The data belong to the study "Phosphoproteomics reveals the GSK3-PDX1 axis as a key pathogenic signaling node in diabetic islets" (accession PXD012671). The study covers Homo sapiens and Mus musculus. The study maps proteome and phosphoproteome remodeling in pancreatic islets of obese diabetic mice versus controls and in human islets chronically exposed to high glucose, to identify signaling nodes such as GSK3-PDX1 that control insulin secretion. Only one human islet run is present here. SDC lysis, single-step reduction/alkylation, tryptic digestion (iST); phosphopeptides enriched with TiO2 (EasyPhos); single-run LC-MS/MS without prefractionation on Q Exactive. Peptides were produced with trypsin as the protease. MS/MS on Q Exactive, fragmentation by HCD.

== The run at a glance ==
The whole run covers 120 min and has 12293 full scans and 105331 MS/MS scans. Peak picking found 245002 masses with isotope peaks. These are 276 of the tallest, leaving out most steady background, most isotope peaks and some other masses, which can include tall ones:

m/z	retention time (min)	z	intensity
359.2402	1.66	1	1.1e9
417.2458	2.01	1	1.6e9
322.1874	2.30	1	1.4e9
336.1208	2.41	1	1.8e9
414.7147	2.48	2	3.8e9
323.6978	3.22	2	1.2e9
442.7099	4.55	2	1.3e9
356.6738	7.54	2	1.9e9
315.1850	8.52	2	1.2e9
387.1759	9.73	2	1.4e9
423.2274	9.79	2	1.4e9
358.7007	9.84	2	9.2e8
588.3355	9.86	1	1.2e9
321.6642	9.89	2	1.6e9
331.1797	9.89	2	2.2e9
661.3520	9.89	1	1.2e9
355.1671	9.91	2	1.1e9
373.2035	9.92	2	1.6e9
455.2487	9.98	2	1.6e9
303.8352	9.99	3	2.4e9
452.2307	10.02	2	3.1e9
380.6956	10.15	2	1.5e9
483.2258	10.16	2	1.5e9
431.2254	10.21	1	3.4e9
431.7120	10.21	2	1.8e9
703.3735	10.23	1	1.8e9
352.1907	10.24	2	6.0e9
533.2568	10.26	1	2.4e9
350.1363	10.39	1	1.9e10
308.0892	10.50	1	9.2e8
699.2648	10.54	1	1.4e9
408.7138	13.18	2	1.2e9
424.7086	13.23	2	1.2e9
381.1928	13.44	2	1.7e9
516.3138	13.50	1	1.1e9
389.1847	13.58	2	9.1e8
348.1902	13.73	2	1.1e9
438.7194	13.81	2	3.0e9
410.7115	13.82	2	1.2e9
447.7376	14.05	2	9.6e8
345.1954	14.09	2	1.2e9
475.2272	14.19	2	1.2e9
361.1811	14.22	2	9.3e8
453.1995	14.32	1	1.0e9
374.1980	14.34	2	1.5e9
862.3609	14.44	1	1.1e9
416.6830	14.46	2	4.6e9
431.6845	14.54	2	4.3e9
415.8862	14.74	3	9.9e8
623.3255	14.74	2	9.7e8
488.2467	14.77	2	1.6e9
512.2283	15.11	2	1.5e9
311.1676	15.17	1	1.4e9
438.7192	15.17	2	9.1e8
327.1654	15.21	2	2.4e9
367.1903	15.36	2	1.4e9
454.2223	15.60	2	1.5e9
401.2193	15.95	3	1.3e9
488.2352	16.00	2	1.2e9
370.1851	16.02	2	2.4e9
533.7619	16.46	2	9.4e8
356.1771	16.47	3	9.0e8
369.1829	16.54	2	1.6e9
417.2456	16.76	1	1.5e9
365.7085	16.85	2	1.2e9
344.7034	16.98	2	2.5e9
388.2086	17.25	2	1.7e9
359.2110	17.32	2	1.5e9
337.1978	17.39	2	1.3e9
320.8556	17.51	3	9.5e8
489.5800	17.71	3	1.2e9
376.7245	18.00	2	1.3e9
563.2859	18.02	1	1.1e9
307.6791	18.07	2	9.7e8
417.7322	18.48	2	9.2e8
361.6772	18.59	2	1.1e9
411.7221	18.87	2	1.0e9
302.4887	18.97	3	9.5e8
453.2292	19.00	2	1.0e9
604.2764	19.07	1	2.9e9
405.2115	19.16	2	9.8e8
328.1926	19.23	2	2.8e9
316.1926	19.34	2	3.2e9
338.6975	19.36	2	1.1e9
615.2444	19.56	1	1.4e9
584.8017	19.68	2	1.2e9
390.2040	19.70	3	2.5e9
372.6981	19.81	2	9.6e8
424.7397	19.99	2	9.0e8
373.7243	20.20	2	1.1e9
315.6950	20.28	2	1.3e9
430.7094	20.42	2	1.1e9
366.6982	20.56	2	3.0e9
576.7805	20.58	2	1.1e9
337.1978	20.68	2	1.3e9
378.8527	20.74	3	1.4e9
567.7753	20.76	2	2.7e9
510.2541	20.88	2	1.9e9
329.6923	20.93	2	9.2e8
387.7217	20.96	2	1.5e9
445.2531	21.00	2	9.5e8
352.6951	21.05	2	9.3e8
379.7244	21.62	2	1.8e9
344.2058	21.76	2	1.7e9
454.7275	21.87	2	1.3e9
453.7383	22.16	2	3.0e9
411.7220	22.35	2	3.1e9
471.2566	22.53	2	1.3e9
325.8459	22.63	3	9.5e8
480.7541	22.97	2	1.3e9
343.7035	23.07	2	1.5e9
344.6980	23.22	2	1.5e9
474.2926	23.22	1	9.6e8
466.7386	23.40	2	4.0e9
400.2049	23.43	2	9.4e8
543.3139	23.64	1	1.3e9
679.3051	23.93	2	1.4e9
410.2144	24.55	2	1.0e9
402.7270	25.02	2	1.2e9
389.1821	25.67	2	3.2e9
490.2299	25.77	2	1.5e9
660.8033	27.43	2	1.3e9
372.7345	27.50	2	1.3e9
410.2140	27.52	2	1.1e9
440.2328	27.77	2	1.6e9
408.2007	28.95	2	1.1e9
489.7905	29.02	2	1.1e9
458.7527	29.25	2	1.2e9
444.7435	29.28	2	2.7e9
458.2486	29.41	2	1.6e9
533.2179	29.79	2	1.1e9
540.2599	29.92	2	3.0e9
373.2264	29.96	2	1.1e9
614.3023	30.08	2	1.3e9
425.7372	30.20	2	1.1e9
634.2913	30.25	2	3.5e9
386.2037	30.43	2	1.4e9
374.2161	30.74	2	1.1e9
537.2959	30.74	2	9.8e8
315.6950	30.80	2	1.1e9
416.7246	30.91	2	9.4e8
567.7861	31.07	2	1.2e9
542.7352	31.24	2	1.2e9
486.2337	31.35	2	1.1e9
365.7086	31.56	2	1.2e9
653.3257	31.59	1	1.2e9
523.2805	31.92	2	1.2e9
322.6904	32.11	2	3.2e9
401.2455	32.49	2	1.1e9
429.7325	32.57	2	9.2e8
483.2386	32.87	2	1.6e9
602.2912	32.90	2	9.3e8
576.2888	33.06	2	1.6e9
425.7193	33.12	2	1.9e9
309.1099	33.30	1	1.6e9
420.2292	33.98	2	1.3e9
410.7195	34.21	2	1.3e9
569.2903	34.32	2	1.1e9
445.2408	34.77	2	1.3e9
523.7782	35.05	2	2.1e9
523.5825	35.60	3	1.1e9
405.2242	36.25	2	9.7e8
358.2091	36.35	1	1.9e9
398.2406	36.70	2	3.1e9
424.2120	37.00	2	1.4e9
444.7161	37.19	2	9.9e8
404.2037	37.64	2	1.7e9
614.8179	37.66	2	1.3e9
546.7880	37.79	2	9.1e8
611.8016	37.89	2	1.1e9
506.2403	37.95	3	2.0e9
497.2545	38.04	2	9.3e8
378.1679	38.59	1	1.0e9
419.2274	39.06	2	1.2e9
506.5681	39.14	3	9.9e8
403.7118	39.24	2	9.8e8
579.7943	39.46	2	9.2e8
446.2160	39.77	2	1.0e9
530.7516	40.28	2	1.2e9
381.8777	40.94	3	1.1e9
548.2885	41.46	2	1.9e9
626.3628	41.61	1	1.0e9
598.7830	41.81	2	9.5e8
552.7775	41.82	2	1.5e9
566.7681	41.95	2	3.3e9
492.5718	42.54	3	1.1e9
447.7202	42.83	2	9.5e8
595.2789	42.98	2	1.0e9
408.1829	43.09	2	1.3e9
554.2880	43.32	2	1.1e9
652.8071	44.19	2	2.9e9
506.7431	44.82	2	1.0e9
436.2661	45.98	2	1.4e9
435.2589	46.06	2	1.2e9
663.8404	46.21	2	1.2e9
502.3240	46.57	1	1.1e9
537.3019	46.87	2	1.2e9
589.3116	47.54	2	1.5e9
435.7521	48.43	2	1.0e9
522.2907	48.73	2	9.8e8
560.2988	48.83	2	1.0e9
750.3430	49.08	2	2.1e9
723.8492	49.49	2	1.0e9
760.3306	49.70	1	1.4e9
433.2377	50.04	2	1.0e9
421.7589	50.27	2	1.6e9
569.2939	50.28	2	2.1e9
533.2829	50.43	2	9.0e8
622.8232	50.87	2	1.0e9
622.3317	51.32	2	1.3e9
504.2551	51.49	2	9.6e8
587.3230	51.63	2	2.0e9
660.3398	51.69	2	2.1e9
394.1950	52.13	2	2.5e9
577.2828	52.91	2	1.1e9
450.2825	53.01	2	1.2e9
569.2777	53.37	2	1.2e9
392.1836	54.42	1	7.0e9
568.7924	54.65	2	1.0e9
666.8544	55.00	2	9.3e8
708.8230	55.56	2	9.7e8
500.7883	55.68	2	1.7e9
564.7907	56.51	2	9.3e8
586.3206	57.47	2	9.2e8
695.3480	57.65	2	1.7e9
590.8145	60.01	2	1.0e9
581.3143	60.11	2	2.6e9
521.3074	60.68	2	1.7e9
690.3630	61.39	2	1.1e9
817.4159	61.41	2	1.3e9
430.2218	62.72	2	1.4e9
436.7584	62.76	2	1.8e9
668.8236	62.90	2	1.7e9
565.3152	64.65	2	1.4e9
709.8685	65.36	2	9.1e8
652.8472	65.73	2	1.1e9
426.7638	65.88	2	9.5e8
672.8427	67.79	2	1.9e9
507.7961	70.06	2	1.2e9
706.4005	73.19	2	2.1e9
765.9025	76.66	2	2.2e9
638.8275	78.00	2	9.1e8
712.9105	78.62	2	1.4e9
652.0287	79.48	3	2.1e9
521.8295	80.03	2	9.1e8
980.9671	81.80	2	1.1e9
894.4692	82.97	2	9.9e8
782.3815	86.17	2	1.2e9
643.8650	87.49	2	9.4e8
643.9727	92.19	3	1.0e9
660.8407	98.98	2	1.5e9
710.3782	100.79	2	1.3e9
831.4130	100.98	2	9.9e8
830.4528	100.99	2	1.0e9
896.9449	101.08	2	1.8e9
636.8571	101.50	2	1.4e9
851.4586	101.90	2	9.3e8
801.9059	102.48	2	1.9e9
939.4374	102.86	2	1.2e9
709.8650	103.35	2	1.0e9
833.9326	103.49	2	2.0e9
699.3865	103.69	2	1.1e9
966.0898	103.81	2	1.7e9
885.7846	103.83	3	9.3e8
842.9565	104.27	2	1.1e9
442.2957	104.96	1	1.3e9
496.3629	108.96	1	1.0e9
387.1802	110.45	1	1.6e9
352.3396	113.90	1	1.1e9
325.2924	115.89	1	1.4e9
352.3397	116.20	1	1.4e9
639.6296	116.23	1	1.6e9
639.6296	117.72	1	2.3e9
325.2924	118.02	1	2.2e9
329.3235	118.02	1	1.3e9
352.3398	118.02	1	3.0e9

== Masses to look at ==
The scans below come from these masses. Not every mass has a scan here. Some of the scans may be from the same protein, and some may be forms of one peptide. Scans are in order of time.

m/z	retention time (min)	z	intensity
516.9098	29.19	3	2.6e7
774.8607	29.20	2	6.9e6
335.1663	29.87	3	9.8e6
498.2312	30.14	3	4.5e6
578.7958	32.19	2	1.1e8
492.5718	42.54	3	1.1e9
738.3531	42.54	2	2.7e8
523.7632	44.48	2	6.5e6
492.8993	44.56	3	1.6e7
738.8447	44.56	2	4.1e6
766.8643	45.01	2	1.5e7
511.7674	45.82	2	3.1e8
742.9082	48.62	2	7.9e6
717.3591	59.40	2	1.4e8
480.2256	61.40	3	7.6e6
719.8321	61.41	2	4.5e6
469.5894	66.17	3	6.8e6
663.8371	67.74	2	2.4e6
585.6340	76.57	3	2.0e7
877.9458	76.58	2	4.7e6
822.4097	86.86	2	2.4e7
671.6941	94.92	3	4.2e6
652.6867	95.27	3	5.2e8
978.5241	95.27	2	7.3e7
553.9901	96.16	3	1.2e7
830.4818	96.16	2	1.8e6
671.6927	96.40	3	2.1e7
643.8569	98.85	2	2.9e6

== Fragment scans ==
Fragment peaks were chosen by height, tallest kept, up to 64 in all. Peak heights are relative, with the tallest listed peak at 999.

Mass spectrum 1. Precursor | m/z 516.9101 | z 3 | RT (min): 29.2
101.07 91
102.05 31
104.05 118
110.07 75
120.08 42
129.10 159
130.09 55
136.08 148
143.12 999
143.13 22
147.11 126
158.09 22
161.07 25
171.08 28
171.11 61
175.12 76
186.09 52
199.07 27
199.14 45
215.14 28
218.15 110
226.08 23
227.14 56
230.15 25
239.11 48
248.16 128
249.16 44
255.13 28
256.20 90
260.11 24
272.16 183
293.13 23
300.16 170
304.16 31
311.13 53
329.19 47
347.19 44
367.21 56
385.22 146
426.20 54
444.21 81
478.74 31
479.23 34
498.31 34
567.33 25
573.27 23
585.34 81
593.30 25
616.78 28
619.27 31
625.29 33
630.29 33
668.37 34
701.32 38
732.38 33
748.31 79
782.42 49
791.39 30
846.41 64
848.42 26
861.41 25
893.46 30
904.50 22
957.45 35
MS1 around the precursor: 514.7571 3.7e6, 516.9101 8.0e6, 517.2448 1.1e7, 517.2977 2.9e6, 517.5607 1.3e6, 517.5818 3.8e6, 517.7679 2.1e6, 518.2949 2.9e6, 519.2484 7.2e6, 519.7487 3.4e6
First choice: [+57.0215]-LESGMQNM[+15.9949]SIHTK
Estimated confidence: probable
Marked peaks: 101.07 imm. Q, 102.05 imm. E, 104.05 imm. M, 110.07 imm. H, 129.10 y(1)-H2O, 130.09 y(1)-NH3, 143.12 a(1), 147.11 y(1), 171.11 b(1), 230.15 y(2)-H2O, 239.11 internal HT, 248.16 y(2), 260.11 internal MQ, 272.16 a(2), 300.16 b(2), 367.21 y(3)-H2O, 385.22 y(3), 426.20 b(4)-H2O, 444.21 b(4), 478.74 y(8)-H2O²⁺, 479.23 y(8)-NH3²⁺, 498.31 y(4), 585.34 y(5), 616.78 y(11)-NH3²⁺, 625.29 y(11)²⁺, 668.37 y(6)-CH4SO, 732.38 y(6), 782.42 y(7)-CH4SO, 846.41 y(7), 957.45 y(8)-NH3

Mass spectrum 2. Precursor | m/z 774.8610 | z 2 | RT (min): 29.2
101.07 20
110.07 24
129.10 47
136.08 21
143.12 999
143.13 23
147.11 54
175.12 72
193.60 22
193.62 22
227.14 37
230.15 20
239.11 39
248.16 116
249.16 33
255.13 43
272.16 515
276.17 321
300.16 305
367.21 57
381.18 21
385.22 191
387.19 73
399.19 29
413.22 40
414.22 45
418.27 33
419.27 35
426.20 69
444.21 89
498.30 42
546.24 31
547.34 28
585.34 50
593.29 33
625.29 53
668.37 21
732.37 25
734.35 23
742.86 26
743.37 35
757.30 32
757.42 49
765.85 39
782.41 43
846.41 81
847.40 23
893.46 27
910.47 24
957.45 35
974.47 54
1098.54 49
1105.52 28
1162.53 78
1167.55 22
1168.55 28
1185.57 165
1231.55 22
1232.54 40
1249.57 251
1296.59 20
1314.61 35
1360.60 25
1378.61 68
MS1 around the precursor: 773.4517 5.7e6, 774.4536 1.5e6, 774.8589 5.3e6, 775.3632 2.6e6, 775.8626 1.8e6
The same neutral mass as scan 1, in a different charge state and at about the same time. Shared peaks include that scan's y(1), y(2), y(3), y(4), y(5), y(6), y(7) and y(11)²⁺.
First choice: [+57.0215]-LESGMQNM[+15.9949]SIHTK
Estimated confidence: favoured
Marked peaks: 101.07 imm. Q, 110.07 imm. H, 129.10 y(1)-H2O, 143.12 a(1), 147.11 y(1), 230.15 y(2)-H2O, 239.11 internal HT, 248.16 y(2), 272.16 a(2), 300.16 b(2), 367.21 y(3)-H2O, 385.22 y(3), 387.19 b(3), 426.20 b(4)-H2O, 444.21 b(4), 498.30 y(4), 585.34 y(5), 593.29 y(11)-CH4SO²⁺, 625.29 y(11)²⁺, 668.37 y(6)-CH4SO, 732.37 y(6), 765.85 precursor-H2O²⁺, 782.41 y(7)-CH4SO, 846.41 y(7), 910.47 y(8)-CH4SO, 957.45 y(8)-NH3, 974.47 y(8), 1098.54 y(10)-CH4SO, 1105.52 y(9), 1162.53 y(10), 1185.57 y(11)-CH4SO, 1231.55 y(11)-H2O, 1232.54 y(11)-NH3, 1249.57 y(11), 1314.61 y(12)-CH4SO, 1360.60 y(12)-H2O, 1378.61 y(12)

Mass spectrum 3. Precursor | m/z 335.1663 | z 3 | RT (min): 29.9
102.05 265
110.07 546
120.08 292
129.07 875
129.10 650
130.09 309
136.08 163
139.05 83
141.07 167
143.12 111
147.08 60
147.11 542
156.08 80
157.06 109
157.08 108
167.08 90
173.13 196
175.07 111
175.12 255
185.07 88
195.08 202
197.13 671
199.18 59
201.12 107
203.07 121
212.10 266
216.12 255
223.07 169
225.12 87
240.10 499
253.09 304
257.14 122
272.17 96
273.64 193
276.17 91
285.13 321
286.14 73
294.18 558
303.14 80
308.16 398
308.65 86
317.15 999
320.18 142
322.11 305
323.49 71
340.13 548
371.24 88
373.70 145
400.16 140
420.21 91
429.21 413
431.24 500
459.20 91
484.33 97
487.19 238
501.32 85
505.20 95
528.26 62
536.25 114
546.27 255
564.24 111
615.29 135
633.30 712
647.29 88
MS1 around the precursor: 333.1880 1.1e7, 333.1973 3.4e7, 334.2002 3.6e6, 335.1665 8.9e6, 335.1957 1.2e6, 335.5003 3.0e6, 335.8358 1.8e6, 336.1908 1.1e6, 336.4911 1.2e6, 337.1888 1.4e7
First choice: EQLSDHFK
Estimated confidence: secure
Marked peaks: 102.05 a(1), 110.07 imm. H, 120.08 imm. F, 129.10 y(1)-H2O, 130.09 y(1)-NH3, 147.11 y(1), 173.13 internal LS-CO, 175.07 internal SD-CO, 201.12 internal LS, 203.07 internal SD, 216.12 y(3)²⁺, 240.10 b(2)-H2O, 253.09 internal DH, 257.14 internal HF-CO, 273.64 y(4)²⁺, 276.17 y(2)-H2O, 285.13 internal HF, 294.18 y(2), 317.15 y(5)²⁺, 322.11 internal SDH-H2O, 340.13 internal SDH, 373.70 y(6)²⁺, 400.16 internal DHF, 429.21 y(7)-NH3²⁺, 431.24 y(3), 487.19 internal SDHF, 528.26 y(4)-H2O, 546.27 y(4), 615.29 y(5)-H2O, 633.30 y(5)

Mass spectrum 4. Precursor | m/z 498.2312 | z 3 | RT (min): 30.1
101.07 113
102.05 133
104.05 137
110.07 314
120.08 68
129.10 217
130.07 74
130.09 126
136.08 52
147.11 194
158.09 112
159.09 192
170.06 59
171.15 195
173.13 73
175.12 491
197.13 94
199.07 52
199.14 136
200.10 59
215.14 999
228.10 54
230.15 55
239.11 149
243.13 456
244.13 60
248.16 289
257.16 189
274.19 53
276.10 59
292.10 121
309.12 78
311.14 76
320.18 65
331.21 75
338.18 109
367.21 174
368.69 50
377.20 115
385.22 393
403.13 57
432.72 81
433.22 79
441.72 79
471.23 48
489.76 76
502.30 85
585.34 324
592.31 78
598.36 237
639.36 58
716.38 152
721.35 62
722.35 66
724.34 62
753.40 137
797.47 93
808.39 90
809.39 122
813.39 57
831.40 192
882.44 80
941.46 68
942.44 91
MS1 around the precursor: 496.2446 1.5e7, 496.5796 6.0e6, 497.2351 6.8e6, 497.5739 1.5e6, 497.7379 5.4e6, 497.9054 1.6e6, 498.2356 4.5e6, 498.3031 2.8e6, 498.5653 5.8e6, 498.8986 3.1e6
Against scan 1, the neutral mass is about 56.04 Da lighter. Shared peaks include scan 1's y(1), y(2), y(3) and y(5).
First choice: LESGM[+15.9949]QN[+0.9840]MSIHTK
Estimated confidence: secure
Marked peaks: 101.07 imm. Q, 102.05 imm. E, 104.05 imm. M, 110.07 imm. H, 129.10 y(1)-H2O, 130.09 y(1)-NH3, 147.11 y(1), 215.14 a(2), 230.15 y(2)-H2O, 239.11 internal HT, 243.13 b(2), 248.16 y(2), 276.10 internal M[+15.9949]Q, 292.10 internal SGM[+15.9949], 338.18 internal SIH, 367.21 y(3)-H2O, 385.22 y(3), 471.23 y(8)-H2O²⁺, 585.34 y(5), 716.38 y(6), 813.39 y(7)-H2O, 831.40 y(7), 941.46 y(8)-H2O, 942.44 y(8)-NH3

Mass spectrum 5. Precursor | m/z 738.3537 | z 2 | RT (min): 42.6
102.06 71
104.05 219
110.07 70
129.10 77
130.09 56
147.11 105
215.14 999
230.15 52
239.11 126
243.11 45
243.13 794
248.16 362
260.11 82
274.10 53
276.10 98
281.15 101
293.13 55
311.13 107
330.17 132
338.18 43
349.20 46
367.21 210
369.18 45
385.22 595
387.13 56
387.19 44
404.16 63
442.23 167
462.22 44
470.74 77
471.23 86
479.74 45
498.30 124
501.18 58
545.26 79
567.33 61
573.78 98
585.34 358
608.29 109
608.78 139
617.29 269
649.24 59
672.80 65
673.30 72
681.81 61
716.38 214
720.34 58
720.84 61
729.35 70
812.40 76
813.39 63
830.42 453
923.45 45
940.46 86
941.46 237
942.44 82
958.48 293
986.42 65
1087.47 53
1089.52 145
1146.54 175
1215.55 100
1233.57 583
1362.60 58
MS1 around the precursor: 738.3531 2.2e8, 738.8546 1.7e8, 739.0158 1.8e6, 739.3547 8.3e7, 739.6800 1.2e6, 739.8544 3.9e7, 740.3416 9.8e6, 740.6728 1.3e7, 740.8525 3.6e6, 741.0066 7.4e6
Compared with scan 1, the neutral mass is about 73.02 Da lighter. Shared peaks include that scan's y(1), y(2), y(3), y(4) and y(5).
First choice: LESGMQNMSIHTK
Estimated confidence: secure
Marked peaks: 102.06 imm. E, 104.05 imm. M, 110.07 imm. H, 129.10 y(1)-H2O, 130.09 y(1)-NH3, 147.11 y(1), 215.14 a(2), 230.15 y(2)-H2O, 239.11 internal HT, 243.11 internal QN, 243.13 b(2), 248.16 y(2), 260.11 internal MQ, 274.10 internal ESG, 276.10 internal SGM, 330.17 b(3), 338.18 internal SIH, 367.21 y(3)-H2O, 369.18 b(4)-H2O, 385.22 y(3), 387.19 b(4), 404.16 internal SGMQ, 470.74 y(8)-H2O²⁺, 471.23 y(8)-NH3²⁺, 479.74 y(8)²⁺, 498.30 y(4), 545.26 y(9)²⁺, 567.33 y(5)-H2O, 573.78 y(10)²⁺, 585.34 y(5), 608.29 y(11)-H2O²⁺, 608.78 y(11)-NH3²⁺, 617.29 y(11)²⁺, 672.80 y(12)-H2O²⁺, 673.30 y(12)-NH3²⁺, 681.81 y(12)²⁺, 716.38 y(6), 729.35 precursor-H2O²⁺, 813.39 y(7)-NH3, 830.42 y(7), 940.46 y(8)-H2O, 941.46 y(8)-NH3, 958.48 y(8), 1089.52 y(9), 1146.54 y(10), 1233.57 y(11)

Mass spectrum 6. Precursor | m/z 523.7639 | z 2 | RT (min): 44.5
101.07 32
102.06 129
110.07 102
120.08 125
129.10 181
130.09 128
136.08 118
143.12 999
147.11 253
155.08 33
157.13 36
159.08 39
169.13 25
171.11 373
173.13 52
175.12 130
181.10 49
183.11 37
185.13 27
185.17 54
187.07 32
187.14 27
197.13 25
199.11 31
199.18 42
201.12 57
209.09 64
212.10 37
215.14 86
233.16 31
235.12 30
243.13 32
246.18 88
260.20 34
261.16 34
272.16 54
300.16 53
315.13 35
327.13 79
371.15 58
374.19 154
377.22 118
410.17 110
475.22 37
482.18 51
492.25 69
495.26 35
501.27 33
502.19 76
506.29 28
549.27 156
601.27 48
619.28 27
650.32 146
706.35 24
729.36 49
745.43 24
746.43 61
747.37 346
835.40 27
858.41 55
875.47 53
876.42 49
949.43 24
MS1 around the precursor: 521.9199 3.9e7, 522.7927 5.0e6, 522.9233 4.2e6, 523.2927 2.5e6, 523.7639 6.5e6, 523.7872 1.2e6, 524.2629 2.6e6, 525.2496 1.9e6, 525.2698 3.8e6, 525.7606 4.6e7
First choice: GIEPTGN[+0.9840]MVK
Estimated confidence: secure
Marked peaks: 102.06 imm. E, 129.10 y(1)-H2O, 130.09 y(1)-NH3, 143.12 a(2), 147.11 y(1), 159.08 internal TG, 171.11 b(2), 181.10 internal PT-H2O, 199.11 internal PT, 215.14 internal IE-CO, 243.13 internal IE, 246.18 y(2), 272.16 a(3), 300.16 b(3), 374.19 y(7)²⁺, 377.22 y(3), 475.22 y(4)-NH3, 492.25 y(4), 495.26 y(9)²⁺, 502.19 internal PTGN[+0.9840]M, 549.27 y(5), 601.27 internal PTGN[+0.9840]MV, 650.32 y(6), 729.36 y(7)-H2O, 747.37 y(7), 858.41 y(8)-H2O, 876.42 y(8)

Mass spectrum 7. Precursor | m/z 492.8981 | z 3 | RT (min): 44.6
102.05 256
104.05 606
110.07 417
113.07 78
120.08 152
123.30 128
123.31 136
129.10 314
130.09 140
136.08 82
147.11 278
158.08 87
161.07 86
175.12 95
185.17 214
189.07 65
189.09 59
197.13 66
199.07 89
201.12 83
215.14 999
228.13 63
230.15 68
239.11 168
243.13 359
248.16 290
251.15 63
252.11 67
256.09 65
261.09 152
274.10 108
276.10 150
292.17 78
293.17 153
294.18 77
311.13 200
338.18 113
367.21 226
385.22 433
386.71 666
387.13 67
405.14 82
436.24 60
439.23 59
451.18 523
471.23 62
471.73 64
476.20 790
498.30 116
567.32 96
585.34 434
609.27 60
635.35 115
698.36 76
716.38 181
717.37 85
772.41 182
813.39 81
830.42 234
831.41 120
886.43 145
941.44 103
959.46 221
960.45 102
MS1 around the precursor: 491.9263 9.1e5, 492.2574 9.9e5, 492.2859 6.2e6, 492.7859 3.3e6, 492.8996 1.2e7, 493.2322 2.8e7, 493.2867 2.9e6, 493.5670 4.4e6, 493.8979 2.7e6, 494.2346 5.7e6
Against scan 5, the neutral mass is about 0.98 Da heavier. The peaks in common include that scan's b(2), y(1), y(2), y(3), y(4), y(5), y(6) and y(7). Moved by the same mass: that scan's y(8) to 959.46.
First choice: LESGMQ[+0.9840]NMSIHTK
Estimated confidence: favoured
Competing matches: LESGMQN[+0.9840]MSIHTK, outside chance
Marked peaks for the first candidate: 102.05 imm. E, 104.05 imm. M, 110.07 imm. H, 129.10 y(1)-H2O, 130.09 y(1)-NH3, 147.11 y(1), 161.07 internal GM-CO, 189.07 internal GM, 201.12 internal SI, 215.14 a(2), 230.15 y(2)-H2O, 239.11 internal HT, 243.13 b(2), 248.16 y(2), 251.15 internal IH, 256.09 internal ESG-H2O, 261.09 internal MQ[+0.9840], 274.10 internal ESG, 276.10 internal SGM, 293.17 y(5)²⁺, 338.18 internal SIH, 367.21 y(3)-H2O, 385.22 y(3), 405.14 internal ESGM, 439.23 internal SIHT, 471.23 y(8)-H2O²⁺, 498.30 y(4), 567.32 y(5)-H2O, 585.34 y(5), 609.27 y(11)-NH3²⁺, 698.36 y(6)-H2O, 716.38 y(6), 813.39 y(7)-NH3, 830.42 y(7), 941.44 y(8)-H2O, 959.46 y(8)

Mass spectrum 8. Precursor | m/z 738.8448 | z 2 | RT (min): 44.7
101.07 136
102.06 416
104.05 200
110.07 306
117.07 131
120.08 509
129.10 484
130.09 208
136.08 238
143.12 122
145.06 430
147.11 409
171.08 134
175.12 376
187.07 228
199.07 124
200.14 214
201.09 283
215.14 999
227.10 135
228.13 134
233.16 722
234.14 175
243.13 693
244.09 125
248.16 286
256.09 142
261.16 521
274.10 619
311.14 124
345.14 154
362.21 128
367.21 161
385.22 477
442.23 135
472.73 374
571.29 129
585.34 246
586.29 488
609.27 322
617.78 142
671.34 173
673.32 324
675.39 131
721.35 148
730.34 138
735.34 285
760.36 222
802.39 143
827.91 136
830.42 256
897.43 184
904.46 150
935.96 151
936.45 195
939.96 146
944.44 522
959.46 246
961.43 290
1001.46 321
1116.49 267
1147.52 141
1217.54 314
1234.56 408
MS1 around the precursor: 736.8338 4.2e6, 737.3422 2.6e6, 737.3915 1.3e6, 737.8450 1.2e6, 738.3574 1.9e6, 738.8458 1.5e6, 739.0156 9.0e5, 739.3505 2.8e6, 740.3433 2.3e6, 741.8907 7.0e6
Against scan 5, this peptide measures about 0.98 Da heavier. Shared peaks include that scan's b(2), y(1), y(2), y(3), y(5) and y(7). Shifted by that mass, divided by the ion's charge: scan 5's y(8) to 959.46, y(10) to 1147.52, y(11) to 1234.56, y(11)²⁺ to 617.78.
First choice: LESGMQ[+0.9840]NMSIHTK
Estimated confidence: probable
Marked peaks: 102.06 imm. E, 104.05 imm. M, 110.07 imm. H, 129.10 y(1)-H2O, 130.09 y(1)-NH3, 147.11 y(1), 215.14 a(2), 243.13 b(2), 248.16 y(2), 256.09 internal ESG-H2O, 274.10 internal ESG, 367.21 y(3)-H2O, 385.22 y(3), 585.34 y(5), 609.27 y(11)-NH3²⁺, 617.78 y(11)²⁺, 730.34 precursor-NH3²⁺, 830.42 y(7), 959.46 y(8), 1147.52 y(10), 1217.54 y(11)-NH3, 1234.56 y(11)

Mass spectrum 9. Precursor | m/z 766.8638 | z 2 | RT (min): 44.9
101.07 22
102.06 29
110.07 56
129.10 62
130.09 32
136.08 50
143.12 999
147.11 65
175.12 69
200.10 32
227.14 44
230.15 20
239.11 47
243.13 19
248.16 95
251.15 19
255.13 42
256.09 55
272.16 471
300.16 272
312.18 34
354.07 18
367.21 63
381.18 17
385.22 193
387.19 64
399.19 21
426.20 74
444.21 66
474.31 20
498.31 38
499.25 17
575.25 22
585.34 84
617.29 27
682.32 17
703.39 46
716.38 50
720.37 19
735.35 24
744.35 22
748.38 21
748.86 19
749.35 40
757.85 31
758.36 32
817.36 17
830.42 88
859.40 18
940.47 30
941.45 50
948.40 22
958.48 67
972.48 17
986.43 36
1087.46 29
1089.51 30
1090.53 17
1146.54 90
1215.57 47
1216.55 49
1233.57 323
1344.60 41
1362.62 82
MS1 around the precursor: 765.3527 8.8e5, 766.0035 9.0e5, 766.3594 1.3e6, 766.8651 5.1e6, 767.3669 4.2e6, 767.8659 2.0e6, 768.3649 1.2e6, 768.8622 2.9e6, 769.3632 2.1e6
Relative to scan 5, the neutral mass is about 57.02 Da heavier. The peaks in common include that scan's y(5), y(6), y(7), y(8), y(9), y(10), y(11) and y(11)²⁺. Moved by the same mass: scan 5's b(2) to 300.16, b(3) to 387.19, b(4) to 444.21.
First choice: [+57.0215]-LESGMQNMSIHTK
Estimated confidence: favoured
Marked peaks: 101.07 imm. Q, 102.06 imm. E, 110.07 imm. H, 129.10 y(1)-H2O, 130.09 y(1)-NH3, 143.12 a(1), 147.11 y(1), 230.15 y(2)-H2O, 239.11 internal HT, 248.16 y(2), 251.15 internal IH, 272.16 a(2), 300.16 b(2), 367.21 y(3)-H2O, 385.22 y(3), 387.19 b(3), 426.20 b(4)-H2O, 444.21 b(4), 498.31 y(4), 575.25 b(5), 585.34 y(5), 617.29 y(11)²⁺, 716.38 y(6), 757.85 precursor-H2O²⁺, 758.36 precursor-H2O²⁺ iso1, 817.36 b(7), 830.42 y(7), 940.47 y(8)-H2O, 941.45 y(8)-NH3, 958.48 y(8), 1089.51 y(9), 1146.54 y(10), 1215.57 y(11)-H2O, 1216.55 y(11)-NH3, 1233.57 y(11), 1344.60 y(12)-H2O, 1362.62 y(12)

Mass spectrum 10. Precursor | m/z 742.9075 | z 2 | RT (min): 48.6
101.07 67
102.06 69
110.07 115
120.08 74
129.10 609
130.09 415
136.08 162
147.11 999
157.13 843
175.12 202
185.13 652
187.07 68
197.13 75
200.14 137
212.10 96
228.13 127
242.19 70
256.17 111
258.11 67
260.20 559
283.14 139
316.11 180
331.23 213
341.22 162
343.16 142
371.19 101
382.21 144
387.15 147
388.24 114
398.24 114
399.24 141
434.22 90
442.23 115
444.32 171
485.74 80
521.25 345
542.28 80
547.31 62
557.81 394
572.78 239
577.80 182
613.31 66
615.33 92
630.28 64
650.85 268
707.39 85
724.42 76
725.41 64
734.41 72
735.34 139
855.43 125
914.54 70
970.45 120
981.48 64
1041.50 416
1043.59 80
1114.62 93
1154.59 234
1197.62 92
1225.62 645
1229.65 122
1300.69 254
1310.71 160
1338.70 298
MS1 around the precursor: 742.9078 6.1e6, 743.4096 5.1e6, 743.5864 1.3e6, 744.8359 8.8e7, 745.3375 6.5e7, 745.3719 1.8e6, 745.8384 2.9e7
First choice: AIADAEQRGELAIK
Estimated confidence: favoured
Competing matches: AIADAEQRGELALK, outside chance
Marked peaks for the first candidate: 101.07 imm. Q, 102.06 imm. E, 129.10 y(1)-H2O, 130.09 y(1)-NH3, 147.11 y(1), 157.13 a(2), 185.13 b(2), 187.07 internal AD, 242.19 y(2)-H2O, 256.17 b(3), 258.11 internal EQ, 260.20 y(2), 316.11 internal DAE, 331.23 y(3), 371.19 b(4), 387.15 internal ADAE, 442.23 b(5), 444.32 y(4), 521.25 b(10)²⁺, 557.81 y(10)²⁺, 577.80 b(11)²⁺, 613.31 b(12)²⁺, 615.33 y(11)²⁺, 650.85 y(12)²⁺, 707.39 y(13)²⁺, 855.43 b(8), 914.54 y(8), 1041.50 b(10), 1043.59 y(9), 1114.62 y(10), 1154.59 b(11), 1197.62 a(12), 1225.62 b(12), 1229.65 y(11), 1300.69 y(12), 1310.71 a(13), 1338.70 b(13)

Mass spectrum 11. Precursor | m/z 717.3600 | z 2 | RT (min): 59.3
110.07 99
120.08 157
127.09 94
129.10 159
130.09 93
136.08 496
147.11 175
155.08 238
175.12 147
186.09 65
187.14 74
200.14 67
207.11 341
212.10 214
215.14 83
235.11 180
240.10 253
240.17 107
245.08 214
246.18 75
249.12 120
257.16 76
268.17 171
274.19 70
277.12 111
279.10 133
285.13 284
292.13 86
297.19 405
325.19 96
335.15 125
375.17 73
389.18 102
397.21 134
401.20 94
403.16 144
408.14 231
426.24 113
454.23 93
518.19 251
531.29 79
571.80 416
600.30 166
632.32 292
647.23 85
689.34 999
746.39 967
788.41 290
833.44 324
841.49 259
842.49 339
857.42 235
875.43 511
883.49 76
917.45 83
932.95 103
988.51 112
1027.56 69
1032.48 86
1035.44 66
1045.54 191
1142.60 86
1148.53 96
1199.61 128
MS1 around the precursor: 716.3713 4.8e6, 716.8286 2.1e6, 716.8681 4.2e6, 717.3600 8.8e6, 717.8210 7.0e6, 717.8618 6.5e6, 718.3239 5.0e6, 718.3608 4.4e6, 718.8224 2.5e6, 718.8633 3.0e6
First choice: AYGPGIEPTGNMVK
Estimated confidence: secure
Marked peaks: 129.10 y(1)-H2O, 130.09 y(1)-NH3, 136.08 imm. Y, 147.11 y(1), 207.11 a(2), 212.10 internal GPG, 235.11 b(2), 246.18 y(2), 268.17 internal PGI, 292.13 b(3), 325.19 internal GPGI, 375.17 internal YGPG, 389.18 b(4), 397.21 internal PGIE, 571.80 y(11)²⁺, 600.30 y(12)²⁺, 746.39 y(7), 857.42 y(8)-H2O, 875.43 y(8), 988.51 y(9), 1045.54 y(10), 1199.61 y(12)

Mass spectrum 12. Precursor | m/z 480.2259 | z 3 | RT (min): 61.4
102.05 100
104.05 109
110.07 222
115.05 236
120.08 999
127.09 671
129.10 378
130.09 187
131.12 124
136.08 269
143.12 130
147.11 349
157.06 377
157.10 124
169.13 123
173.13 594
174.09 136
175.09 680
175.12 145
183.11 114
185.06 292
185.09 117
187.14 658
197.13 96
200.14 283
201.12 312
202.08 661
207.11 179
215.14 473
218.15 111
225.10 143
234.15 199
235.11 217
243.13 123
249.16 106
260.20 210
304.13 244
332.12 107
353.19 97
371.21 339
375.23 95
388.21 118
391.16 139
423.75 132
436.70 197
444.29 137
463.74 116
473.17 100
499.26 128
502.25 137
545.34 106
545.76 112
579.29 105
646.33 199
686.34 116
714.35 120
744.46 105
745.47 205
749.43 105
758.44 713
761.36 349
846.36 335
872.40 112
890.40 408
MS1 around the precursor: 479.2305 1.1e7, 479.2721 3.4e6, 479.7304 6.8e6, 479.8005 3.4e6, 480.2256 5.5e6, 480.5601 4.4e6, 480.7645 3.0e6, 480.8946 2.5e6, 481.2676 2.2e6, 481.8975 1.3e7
First choice: SNFSLEDFQHSK
Estimated confidence: secure
Marked peaks: 102.05 imm. E, 110.07 imm. H, 120.08 imm. F, 129.10 y(1)-H2O, 130.09 y(1)-NH3, 147.11 y(1), 174.09 a(2), 185.06 b(2)-NH3, 202.08 b(2), 234.15 y(2), 332.12 b(3)-NH3, 353.19 y(3)-H2O, 371.21 y(3), 391.16 internal DFQ, 436.70 y(7)-H2O²⁺, 502.25 y(8)²⁺, 545.76 y(9)²⁺, 646.33 y(5), 761.36 y(6), 872.40 y(7)-H2O, 890.40 y(7)

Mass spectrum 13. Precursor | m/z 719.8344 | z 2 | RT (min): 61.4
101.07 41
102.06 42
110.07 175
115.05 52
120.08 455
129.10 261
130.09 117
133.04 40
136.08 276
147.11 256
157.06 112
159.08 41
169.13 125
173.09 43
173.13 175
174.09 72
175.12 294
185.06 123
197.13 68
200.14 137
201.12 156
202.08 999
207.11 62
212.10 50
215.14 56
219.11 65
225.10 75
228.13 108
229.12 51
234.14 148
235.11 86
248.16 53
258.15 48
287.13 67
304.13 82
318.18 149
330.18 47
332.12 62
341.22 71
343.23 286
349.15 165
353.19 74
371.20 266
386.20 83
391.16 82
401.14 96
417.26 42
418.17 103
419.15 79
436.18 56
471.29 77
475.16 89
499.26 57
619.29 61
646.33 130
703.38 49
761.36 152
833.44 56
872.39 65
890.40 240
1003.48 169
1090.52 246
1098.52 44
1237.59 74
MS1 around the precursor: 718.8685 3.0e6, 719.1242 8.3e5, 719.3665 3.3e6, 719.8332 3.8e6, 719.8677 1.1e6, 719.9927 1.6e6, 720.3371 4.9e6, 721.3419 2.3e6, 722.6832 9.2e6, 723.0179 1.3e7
The same neutral mass as scan 12, at another charge and at about the same time. Recurring here: that scan's b(2), y(1), y(2), y(3), y(5), y(6) and y(7).
First choice: SNFSLEDFQHSK
Estimated confidence: secure
Marked peaks: 101.07 imm. Q, 102.06 imm. E, 110.07 imm. H, 120.08 imm. F, 129.10 y(1)-H2O, 130.09 y(1)-NH3, 147.11 y(1), 173.13 internal SL-CO, 174.09 a(2), 185.06 b(2)-NH3, 201.12 internal SL, 202.08 b(2), 207.11 internal FS-CO, 225.10 internal HS, 234.14 y(2), 235.11 internal FS, 332.12 b(3)-NH3, 349.15 b(3), 353.19 y(3)-H2O, 371.20 y(3), 391.16 internal DFQ, 418.17 b(4)-H2O, 419.15 b(4)-NH3, 436.18 b(4), 499.26 y(4), 619.29 y(10)²⁺, 646.33 y(5), 761.36 y(6), 872.39 y(7)-H2O, 890.40 y(7), 1003.48 y(8), 1090.52 y(9), 1237.59 y(10)

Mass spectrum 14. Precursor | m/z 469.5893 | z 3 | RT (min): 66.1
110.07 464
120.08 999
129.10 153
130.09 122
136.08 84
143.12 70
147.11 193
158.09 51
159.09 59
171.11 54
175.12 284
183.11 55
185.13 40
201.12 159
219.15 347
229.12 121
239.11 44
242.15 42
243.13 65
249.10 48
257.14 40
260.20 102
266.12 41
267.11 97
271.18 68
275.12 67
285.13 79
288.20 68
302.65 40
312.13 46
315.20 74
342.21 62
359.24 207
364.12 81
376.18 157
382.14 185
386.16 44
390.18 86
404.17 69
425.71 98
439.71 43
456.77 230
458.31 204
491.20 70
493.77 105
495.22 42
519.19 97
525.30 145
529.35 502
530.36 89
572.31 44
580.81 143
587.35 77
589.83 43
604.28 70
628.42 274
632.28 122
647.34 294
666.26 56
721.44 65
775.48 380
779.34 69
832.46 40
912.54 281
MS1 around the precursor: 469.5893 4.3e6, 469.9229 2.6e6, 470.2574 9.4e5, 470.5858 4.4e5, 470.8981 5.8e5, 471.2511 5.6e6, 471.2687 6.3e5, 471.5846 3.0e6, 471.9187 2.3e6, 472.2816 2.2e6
First choice: IDEHHFVAVALR
Estimated confidence: secure
Marked peaks: 110.07 imm. H, 120.08 imm. F, 143.12 internal VA-CO, 158.09 y(1)-NH3, 171.11 internal VA, 175.12 y(1), 185.13 internal AL, 201.12 a(2), 229.12 b(2), 239.11 internal EH-CO, 242.15 internal AVA, 249.10 internal EH-H2O, 257.14 internal HF-CO, 267.11 internal EH, 271.18 y(2)-NH3, 275.12 internal HH, 285.13 internal HF, 288.20 y(2), 342.21 y(3)-NH3, 359.24 y(3), 364.12 internal DEH-H2O, 382.14 internal DEH, 386.16 internal EHH-H2O, 390.18 b(6)²⁺, 404.17 internal EHH, 439.71 b(7)²⁺, 456.77 y(8)²⁺, 458.31 y(4), 495.22 b(4), 519.19 internal DEHH, 525.30 y(9)²⁺, 529.35 y(5), 589.83 y(10)²⁺, 604.28 a(5), 628.42 y(6), 632.28 b(5), 647.34 y(11)²⁺, 775.48 y(7), 779.34 b(6), 912.54 y(8)

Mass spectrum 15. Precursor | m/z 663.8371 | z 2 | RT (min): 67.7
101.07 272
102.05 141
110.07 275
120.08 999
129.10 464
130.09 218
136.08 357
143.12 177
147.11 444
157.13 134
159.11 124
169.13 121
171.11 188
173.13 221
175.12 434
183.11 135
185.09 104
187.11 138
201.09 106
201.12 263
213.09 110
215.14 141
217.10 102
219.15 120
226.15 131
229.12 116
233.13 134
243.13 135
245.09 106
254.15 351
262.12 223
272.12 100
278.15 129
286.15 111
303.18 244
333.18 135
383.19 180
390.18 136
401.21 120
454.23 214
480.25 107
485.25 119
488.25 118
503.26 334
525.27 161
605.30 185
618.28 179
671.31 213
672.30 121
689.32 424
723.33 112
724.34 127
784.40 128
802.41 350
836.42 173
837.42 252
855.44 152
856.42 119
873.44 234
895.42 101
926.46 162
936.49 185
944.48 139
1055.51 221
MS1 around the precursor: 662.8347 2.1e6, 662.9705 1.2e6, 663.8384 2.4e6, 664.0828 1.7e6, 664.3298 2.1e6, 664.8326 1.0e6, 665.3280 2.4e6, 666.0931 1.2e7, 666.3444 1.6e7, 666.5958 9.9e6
First choice: ASLE[-18.0106]AAIADAEQR
Estimated confidence: uncertain
Competing matches: AS[-18.0106]LEAAIADAEQR, outside chance
Marked peaks for the first candidate: 101.07 imm. Q, 102.05 imm. E, 175.12 y(1), 254.15 b(3)-H2O, 286.15 y(2)-NH3, 303.18 y(2), 383.19 b(4), 454.23 b(5), 485.25 y(4)-H2O, 503.26 y(4), 525.27 b(6), 618.28 y(5), 671.31 y(6)-H2O, 672.30 y(6)-NH3, 689.32 y(6), 784.40 y(7)-H2O, 802.41 y(7), 855.44 y(8)-H2O, 856.42 y(8)-NH3, 873.44 y(8), 926.46 y(9)-H2O, 944.48 y(9), 1055.51 y(10)

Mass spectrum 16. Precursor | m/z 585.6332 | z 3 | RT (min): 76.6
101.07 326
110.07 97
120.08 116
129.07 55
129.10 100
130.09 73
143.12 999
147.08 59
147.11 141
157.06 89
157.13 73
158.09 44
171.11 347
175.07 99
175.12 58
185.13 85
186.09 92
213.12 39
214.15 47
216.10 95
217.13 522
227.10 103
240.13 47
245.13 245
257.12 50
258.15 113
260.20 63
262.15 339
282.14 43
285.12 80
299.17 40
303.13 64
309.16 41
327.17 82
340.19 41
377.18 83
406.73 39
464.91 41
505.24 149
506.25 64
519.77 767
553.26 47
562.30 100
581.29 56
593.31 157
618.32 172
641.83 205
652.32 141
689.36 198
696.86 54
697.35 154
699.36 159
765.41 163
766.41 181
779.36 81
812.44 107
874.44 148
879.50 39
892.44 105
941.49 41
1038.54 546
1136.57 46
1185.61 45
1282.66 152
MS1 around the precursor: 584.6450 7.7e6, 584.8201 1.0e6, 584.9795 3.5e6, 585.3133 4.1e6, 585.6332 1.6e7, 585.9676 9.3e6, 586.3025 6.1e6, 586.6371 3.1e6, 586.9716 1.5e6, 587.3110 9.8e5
First choice: GISSQPFPELHC[+57.0215]AALK
Estimated confidence: secure
Marked peaks: 101.07 imm. Q, 110.07 imm. H, 120.08 imm. F, 129.10 y(1)-H2O, 130.09 y(1)-NH3, 143.12 a(2), 147.08 internal SS-CO, 147.11 y(1), 157.06 internal SS-H2O, 157.13 internal AL-CO, 171.11 b(2), 175.07 internal SS, 185.13 internal AL, 216.10 internal SQ, 217.13 internal PF-CO, 227.10 internal PE, 240.13 b(3)-H2O, 245.13 internal PF, 258.15 b(3), 260.20 y(2), 285.12 internal SSQ-H2O, 303.13 internal SSQ, 327.17 b(4)-H2O, 340.19 internal PEL, 406.73 y(7)²⁺, 519.77 y(9)²⁺, 553.26 b(6)-NH3, 562.30 y(5), 593.31 y(10)²⁺, 641.83 y(11)²⁺, 696.86 y(12)-H2O²⁺, 697.35 y(12)-NH3²⁺, 699.36 y(6), 812.44 y(7), 941.49 y(8), 1038.54 y(9), 1185.61 y(10), 1282.66 y(11)
Probable co-eluting peptide: LMHQAALLGQALQDSR (3+, m/z 584.64): 175.12 y(1), 262.15 y(2), 377.18 y(3), 505.24 y(4), 581.29 b(5), 618.32 y(5), 652.32 b(6), 689.36 y(6), 765.41 b(7), 874.44 y(8)

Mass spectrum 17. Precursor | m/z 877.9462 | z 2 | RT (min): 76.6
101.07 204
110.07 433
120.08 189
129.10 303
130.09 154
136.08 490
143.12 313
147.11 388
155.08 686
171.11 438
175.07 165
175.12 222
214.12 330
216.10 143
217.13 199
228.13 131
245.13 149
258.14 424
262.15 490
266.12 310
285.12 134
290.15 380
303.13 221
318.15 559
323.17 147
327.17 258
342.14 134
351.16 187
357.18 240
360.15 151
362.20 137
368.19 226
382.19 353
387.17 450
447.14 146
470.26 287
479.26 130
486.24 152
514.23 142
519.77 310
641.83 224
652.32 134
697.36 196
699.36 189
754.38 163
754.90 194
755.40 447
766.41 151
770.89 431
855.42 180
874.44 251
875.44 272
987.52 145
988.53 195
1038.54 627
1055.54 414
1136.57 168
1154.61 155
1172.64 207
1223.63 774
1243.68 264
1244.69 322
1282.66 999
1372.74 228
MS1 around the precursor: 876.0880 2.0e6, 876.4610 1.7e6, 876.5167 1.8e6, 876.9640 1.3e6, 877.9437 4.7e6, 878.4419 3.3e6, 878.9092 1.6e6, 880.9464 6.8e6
Same neutral mass as scan 16, at another charge and at about the same time. The peaks in common include scan 16's b(2), b(3), y(1), y(6), y(9), y(9)²⁺, y(11) and y(11)²⁺.
First choice: GISSQPFPELHC[+57.0215]AALK
Estimated confidence: probable
Marked peaks: 101.07 imm. Q, 110.07 imm. H, 120.08 imm. F, 129.10 y(1)-H2O, 130.09 y(1)-NH3, 143.12 a(2), 147.11 y(1), 171.11 b(2), 258.14 b(3), 285.12 internal SSQ-H2O, 303.13 internal SSQ, 327.17 b(4)-H2O, 519.77 y(9)²⁺, 641.83 y(11)²⁺, 697.36 y(12)-NH3²⁺, 699.36 y(6), 1038.54 y(9), 1282.66 y(11)
Probable co-eluting peptide: LMHQAALLGQALQDSR (2+, m/z 876.46): 175.12 y(1), 262.15 y(2), 382.19 b(3), 652.32 b(6), 874.44 y(8), 987.52 y(9)

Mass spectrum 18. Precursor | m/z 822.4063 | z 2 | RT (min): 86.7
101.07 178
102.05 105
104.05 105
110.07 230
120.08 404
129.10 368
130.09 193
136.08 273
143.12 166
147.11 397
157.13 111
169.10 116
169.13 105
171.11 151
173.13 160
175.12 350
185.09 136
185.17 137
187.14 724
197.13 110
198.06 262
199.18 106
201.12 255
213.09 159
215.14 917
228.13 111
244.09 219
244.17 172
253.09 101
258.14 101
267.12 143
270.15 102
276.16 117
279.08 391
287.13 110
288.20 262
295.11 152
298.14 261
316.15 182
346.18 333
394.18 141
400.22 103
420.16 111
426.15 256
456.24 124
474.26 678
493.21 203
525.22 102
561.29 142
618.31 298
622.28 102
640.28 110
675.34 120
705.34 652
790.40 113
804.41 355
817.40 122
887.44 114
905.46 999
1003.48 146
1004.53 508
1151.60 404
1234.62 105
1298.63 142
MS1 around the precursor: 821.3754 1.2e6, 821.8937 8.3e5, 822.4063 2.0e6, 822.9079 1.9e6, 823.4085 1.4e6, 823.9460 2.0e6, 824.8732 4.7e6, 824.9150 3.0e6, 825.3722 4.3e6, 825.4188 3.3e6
First choice: TLMM[+15.9949]FVTVSGSPTEK
Estimated confidence: secure
Marked peaks: 102.05 imm. E, 104.05 imm. M, 120.08 imm. F, 129.10 y(1)-H2O, 130.09 y(1)-NH3, 147.11 y(1), 173.13 internal VT-CO, 185.09 internal SP, 187.14 a(2), 197.13 b(2)-H2O, 201.12 internal VT, 215.14 b(2), 258.14 y(2)-H2O, 267.12 internal M[+15.9949]F-CO, 276.16 y(2), 279.08 internal MM[+15.9949], 295.11 internal M[+15.9949]F, 346.18 b(3), 394.18 internal M[+15.9949]FV, 426.15 internal MM[+15.9949]F, 456.24 y(4)-H2O, 474.26 y(4), 493.21 b(4), 525.22 internal MM[+15.9949]FV, 561.29 y(5), 618.31 y(6), 622.28 b(5)-H2O, 640.28 b(5), 705.34 y(7), 804.41 y(8), 905.46 y(9), 1004.53 y(10), 1151.60 y(11), 1298.63 y(12)

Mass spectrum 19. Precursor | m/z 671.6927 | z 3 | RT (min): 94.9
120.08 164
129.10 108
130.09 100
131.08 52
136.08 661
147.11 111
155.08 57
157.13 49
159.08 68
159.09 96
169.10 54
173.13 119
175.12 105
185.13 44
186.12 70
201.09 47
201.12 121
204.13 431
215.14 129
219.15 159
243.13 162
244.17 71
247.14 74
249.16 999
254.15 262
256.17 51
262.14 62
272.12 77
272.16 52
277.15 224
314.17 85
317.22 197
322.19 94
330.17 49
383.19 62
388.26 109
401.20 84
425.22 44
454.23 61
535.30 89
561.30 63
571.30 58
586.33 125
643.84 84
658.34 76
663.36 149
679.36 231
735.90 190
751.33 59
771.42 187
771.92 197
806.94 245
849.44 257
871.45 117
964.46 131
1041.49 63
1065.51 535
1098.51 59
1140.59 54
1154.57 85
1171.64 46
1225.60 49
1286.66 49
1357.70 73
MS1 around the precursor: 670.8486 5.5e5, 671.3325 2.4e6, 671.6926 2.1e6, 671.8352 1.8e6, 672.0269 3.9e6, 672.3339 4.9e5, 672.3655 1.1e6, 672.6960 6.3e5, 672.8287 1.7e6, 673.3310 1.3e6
First choice: unidentified

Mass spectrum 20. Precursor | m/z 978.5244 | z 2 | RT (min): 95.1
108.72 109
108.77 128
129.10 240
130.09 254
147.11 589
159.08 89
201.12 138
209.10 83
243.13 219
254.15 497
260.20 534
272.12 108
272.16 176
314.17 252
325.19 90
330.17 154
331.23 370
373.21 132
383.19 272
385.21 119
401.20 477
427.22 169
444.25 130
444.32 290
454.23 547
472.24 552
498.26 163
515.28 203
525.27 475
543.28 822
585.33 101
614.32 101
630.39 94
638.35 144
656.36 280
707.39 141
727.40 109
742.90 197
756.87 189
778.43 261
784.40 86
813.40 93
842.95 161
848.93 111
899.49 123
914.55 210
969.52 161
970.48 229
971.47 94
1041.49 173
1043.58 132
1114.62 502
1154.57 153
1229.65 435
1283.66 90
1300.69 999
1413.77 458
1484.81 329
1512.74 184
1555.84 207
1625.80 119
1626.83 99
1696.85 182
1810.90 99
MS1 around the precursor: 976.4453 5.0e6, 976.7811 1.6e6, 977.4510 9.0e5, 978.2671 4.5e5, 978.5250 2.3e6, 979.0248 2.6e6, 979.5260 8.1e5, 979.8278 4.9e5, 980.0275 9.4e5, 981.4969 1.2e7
First choice: ASLEAAIADAEQRGELAIK
Estimated confidence: secure
Marked peaks: 129.10 y(1)-H2O, 130.09 y(1)-NH3, 147.11 y(1), 159.08 b(2), 201.12 internal SL, 243.13 internal LE, 254.15 b(3)-H2O, 260.20 y(2), 272.12 internal EAA, 272.16 b(3), 314.17 internal LEA, 330.17 internal SLE, 331.23 y(3), 373.21 a(4), 383.19 b(4)-H2O, 385.21 internal LEAA, 401.20 b(4), 444.25 a(5), 444.32 y(4), 454.23 b(5)-H2O, 472.24 b(5), 515.28 a(6), 525.27 b(6)-H2O, 543.28 b(6), 630.39 y(6), 638.35 b(7)-H2O, 656.36 b(7), 707.39 y(13)²⁺, 727.40 b(8), 742.90 y(14)²⁺, 756.87 b(15)²⁺, 778.43 y(15)²⁺, 813.40 b(16)²⁺, 842.95 y(16)²⁺, 848.93 b(17)²⁺, 899.49 y(17)²⁺, 914.55 y(8), 969.52 precursor-H2O²⁺, 1043.58 y(9), 1114.62 y(10), 1229.65 y(11), 1283.66 y(12)-NH3, 1300.69 y(12), 1413.77 y(13), 1484.81 y(14), 1512.74 b(15), 1555.84 y(15), 1625.80 b(16), 1696.85 b(17)

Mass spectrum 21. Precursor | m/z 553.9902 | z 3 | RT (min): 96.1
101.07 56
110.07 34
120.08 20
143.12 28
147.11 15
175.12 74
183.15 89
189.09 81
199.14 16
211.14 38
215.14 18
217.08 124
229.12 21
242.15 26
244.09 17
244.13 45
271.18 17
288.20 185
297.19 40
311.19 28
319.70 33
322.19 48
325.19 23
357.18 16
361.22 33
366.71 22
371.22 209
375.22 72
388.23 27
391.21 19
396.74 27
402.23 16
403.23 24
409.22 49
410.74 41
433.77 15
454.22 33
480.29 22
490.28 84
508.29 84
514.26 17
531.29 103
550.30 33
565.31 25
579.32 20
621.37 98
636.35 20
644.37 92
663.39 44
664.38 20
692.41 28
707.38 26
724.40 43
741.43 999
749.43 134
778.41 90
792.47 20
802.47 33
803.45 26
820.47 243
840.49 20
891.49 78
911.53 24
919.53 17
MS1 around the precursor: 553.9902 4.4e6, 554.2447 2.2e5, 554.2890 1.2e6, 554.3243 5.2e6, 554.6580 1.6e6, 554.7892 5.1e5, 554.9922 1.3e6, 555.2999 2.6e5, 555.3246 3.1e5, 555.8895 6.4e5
First choice: ALHSVLQAVPLNELR
Estimated confidence: secure
Marked peaks: 101.07 imm. Q, 110.07 imm. H, 175.12 y(1), 183.15 internal PL-CO, 211.14 internal PL, 242.15 internal LQ, 244.09 internal NE, 271.18 y(2)-NH3, 288.20 y(2), 311.19 b(6)²⁺, 322.19 b(3), 325.19 internal PLN, 357.18 internal LNE, 366.71 b(7)-NH3²⁺, 371.22 y(6)²⁺, 375.22 b(7)²⁺, 391.21 b(4)-H2O, 402.23 b(8)-NH3²⁺, 409.22 b(4), 410.74 b(8)²⁺, 480.29 a(5), 490.28 b(5)-H2O, 508.29 b(5), 514.26 y(4)-NH3, 531.29 y(4), 621.37 b(6), 644.37 y(5), 724.40 y(6)-NH3, 741.43 y(6), 749.43 b(7), 792.47 a(8), 820.47 b(8), 840.49 y(7), 911.53 y(8), 919.53 b(9)

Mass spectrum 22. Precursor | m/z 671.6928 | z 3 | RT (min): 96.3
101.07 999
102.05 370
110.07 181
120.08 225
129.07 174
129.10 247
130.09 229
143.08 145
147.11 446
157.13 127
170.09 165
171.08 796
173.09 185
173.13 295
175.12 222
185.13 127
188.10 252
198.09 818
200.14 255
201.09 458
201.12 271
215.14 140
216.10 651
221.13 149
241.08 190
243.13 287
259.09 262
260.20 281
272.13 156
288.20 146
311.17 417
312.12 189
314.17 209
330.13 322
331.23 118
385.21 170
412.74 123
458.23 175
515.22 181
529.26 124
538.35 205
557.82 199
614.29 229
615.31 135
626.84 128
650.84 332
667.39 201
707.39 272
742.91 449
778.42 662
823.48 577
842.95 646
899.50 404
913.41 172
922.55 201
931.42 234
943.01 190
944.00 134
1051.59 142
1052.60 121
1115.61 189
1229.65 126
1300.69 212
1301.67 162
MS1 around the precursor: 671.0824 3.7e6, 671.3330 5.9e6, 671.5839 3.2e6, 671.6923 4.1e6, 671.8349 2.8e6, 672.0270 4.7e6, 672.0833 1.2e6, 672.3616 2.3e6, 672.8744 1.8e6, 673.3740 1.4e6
Against scan 20, this peptide measures about 57.02 Da heavier. Shared peaks include that scan's y(3), y(11), y(12), y(13)²⁺, y(14)²⁺, y(15)²⁺, y(16)²⁺ and y(17)²⁺. Moved by the same mass: that scan's b(2) to 216.10, b(4) to 458.23, b(5) to 529.26.
First choice: [+57.0215]-ASLEAAIADAEQRGELAIK
Estimated confidence: probable
Marked peaks: 101.07 a(1), 102.05 imm. E, 129.07 b(1), 129.10 y(1)-H2O, 130.09 y(1)-NH3, 143.08 internal AA, 147.11 y(1), 157.13 internal AI-CO, 173.09 internal EA-CO, 173.13 internal SL-CO, 185.13 internal AI, 188.10 a(2), 198.09 b(2)-H2O, 201.09 internal EA, 201.12 internal SL, 215.14 internal LE-CO, 216.10 b(2), 243.13 internal LE, 260.20 y(2), 272.13 internal EAA, 311.17 b(3)-H2O, 314.17 internal LEA, 331.23 y(3), 385.21 internal LEAA, 458.23 b(4), 529.26 b(5), 557.82 y(10)²⁺, 650.84 y(12)²⁺, 707.39 y(13)²⁺, 742.91 y(14)²⁺, 778.42 y(15)²⁺, 842.95 y(16)²⁺, 899.50 y(17)²⁺, 943.01 y(18)²⁺, 1229.65 y(11), 1300.69 y(12)

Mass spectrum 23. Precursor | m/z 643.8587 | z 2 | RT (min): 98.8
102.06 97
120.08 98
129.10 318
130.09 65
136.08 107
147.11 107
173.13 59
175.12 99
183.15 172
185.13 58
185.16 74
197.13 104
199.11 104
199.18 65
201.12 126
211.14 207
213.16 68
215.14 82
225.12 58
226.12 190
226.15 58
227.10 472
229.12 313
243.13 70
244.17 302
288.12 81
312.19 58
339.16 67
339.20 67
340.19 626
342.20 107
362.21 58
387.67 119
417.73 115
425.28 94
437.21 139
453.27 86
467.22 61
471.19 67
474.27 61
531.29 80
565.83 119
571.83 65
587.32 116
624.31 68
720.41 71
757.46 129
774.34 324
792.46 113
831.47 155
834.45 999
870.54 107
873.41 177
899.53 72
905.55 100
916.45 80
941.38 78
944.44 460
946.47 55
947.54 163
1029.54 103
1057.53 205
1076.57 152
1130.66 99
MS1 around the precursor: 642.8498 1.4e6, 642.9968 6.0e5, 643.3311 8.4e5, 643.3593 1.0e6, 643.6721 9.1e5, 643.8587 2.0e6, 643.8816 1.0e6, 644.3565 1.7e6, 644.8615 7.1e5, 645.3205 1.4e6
First choice: LPQ[+0.9840]LPITNFSR
Estimated confidence: secure
Marked peaks: 120.08 imm. F, 175.12 y(1), 183.15 a(2), 211.14 b(2), 312.19 a(3), 340.19 b(3), 417.73 y(7)²⁺, 425.28 a(4), 453.27 b(4), 474.27 y(8)²⁺, 587.32 y(10)²⁺, 624.31 y(5), 834.45 y(7), 947.54 y(8), 1076.57 y(9)

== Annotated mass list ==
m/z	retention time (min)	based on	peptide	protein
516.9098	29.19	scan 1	[+57.0215]-LESGMQNM[+15.9949]SIHTK	KRT8 (or a close relative)
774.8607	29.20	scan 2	[+57.0215]-LESGMQNM[+15.9949]SIHTK (uncertain)	KRT8 (or a close relative), if the peptide is right
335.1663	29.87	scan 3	EQLSDHFK	ANXA10
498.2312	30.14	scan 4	LESGM[+15.9949]QN[+0.9840]MSIHTK	KRT8 (or a close relative)
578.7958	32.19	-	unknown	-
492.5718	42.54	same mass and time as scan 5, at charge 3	LESGMQNMSIHTK	KRT8 (or a close relative)
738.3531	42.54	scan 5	LESGMQNMSIHTK	KRT8 (or a close relative)
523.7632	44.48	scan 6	GIEPTGN[+0.9840]MVK	FLNA (or a close relative)
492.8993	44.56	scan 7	LESGMQ[+0.9840]NMSIHTK (site uncertain)	KRT8 (or a close relative)
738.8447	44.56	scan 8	LESGMQ[+0.9840]NMSIHTK	KRT8 (or a close relative)
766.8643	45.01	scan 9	[+57.0215]-LESGMQNMSIHTK (uncertain)	KRT8 (or a close relative), if the peptide is right
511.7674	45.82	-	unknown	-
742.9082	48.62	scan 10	AIADAEQRGELAIK (I or L uncertain)	KRT8 (or a close relative)
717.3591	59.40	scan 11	AYGPGIEPTGNMVK	FLNA
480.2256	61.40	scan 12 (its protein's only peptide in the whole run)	SNFSLEDFQHSK	HSD17B7 (rests on one peptide)
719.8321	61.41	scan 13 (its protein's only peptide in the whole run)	SNFSLEDFQHSK	HSD17B7 (rests on one peptide)
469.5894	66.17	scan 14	IDEHHFVAVALR	AASDHPPT
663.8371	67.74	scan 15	ASLE[-18.0106]AAIADAEQR (site uncertain)	KRT8 (or a close relative)
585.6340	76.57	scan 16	GISSQPFPELHC[+57.0215]AALK	PSMD5
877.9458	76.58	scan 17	GISSQPFPELHC[+57.0215]AALK	PSMD5
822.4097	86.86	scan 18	TLMM[+15.9949]FVTVSGSPTEK	MESD
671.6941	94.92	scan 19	unknown	-
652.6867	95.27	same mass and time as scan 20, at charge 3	ASLEAAIADAEQRGELAIK	KRT8 (or a close relative)
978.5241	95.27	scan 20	ASLEAAIADAEQRGELAIK	KRT8 (or a close relative)
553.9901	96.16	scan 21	ALHSVLQAVPLNELR	PSMD5
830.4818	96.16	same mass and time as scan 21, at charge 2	ALHSVLQAVPLNELR	PSMD5
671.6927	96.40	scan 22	[+57.0215]-ASLEAAIADAEQRGELAIK	KRT8 (or a close relative)
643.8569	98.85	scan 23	LPQ[+0.9840]LPITNFSR	FLNA

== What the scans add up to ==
- Scans 1, 4, 5, 7, 8, 10, 15, 20 and 22: 4 peptides of Keratin, type II cytoskeletal 8 (KRT8, P05787). These scans cover residues 329-347 and 402-414 of its 483 residues. 1 of the peptides could also come from a close relative. Scans 2 and 9 may belong here too.
- Scans 6, 11 and 23: 3 peptides of Filamin-A (FLNA, P21333). These scans cover residues 180-190 and 286-299 of its 2647 residues. 1 of the peptides could also come from a close relative.
- Scans 16, 17 and 21: 2 peptides of 26S proteasome non-ATPase regulatory subunit 5 (PSMD5, Q16401). These scans cover residues 24-38 and 401-416 of its 504 residues.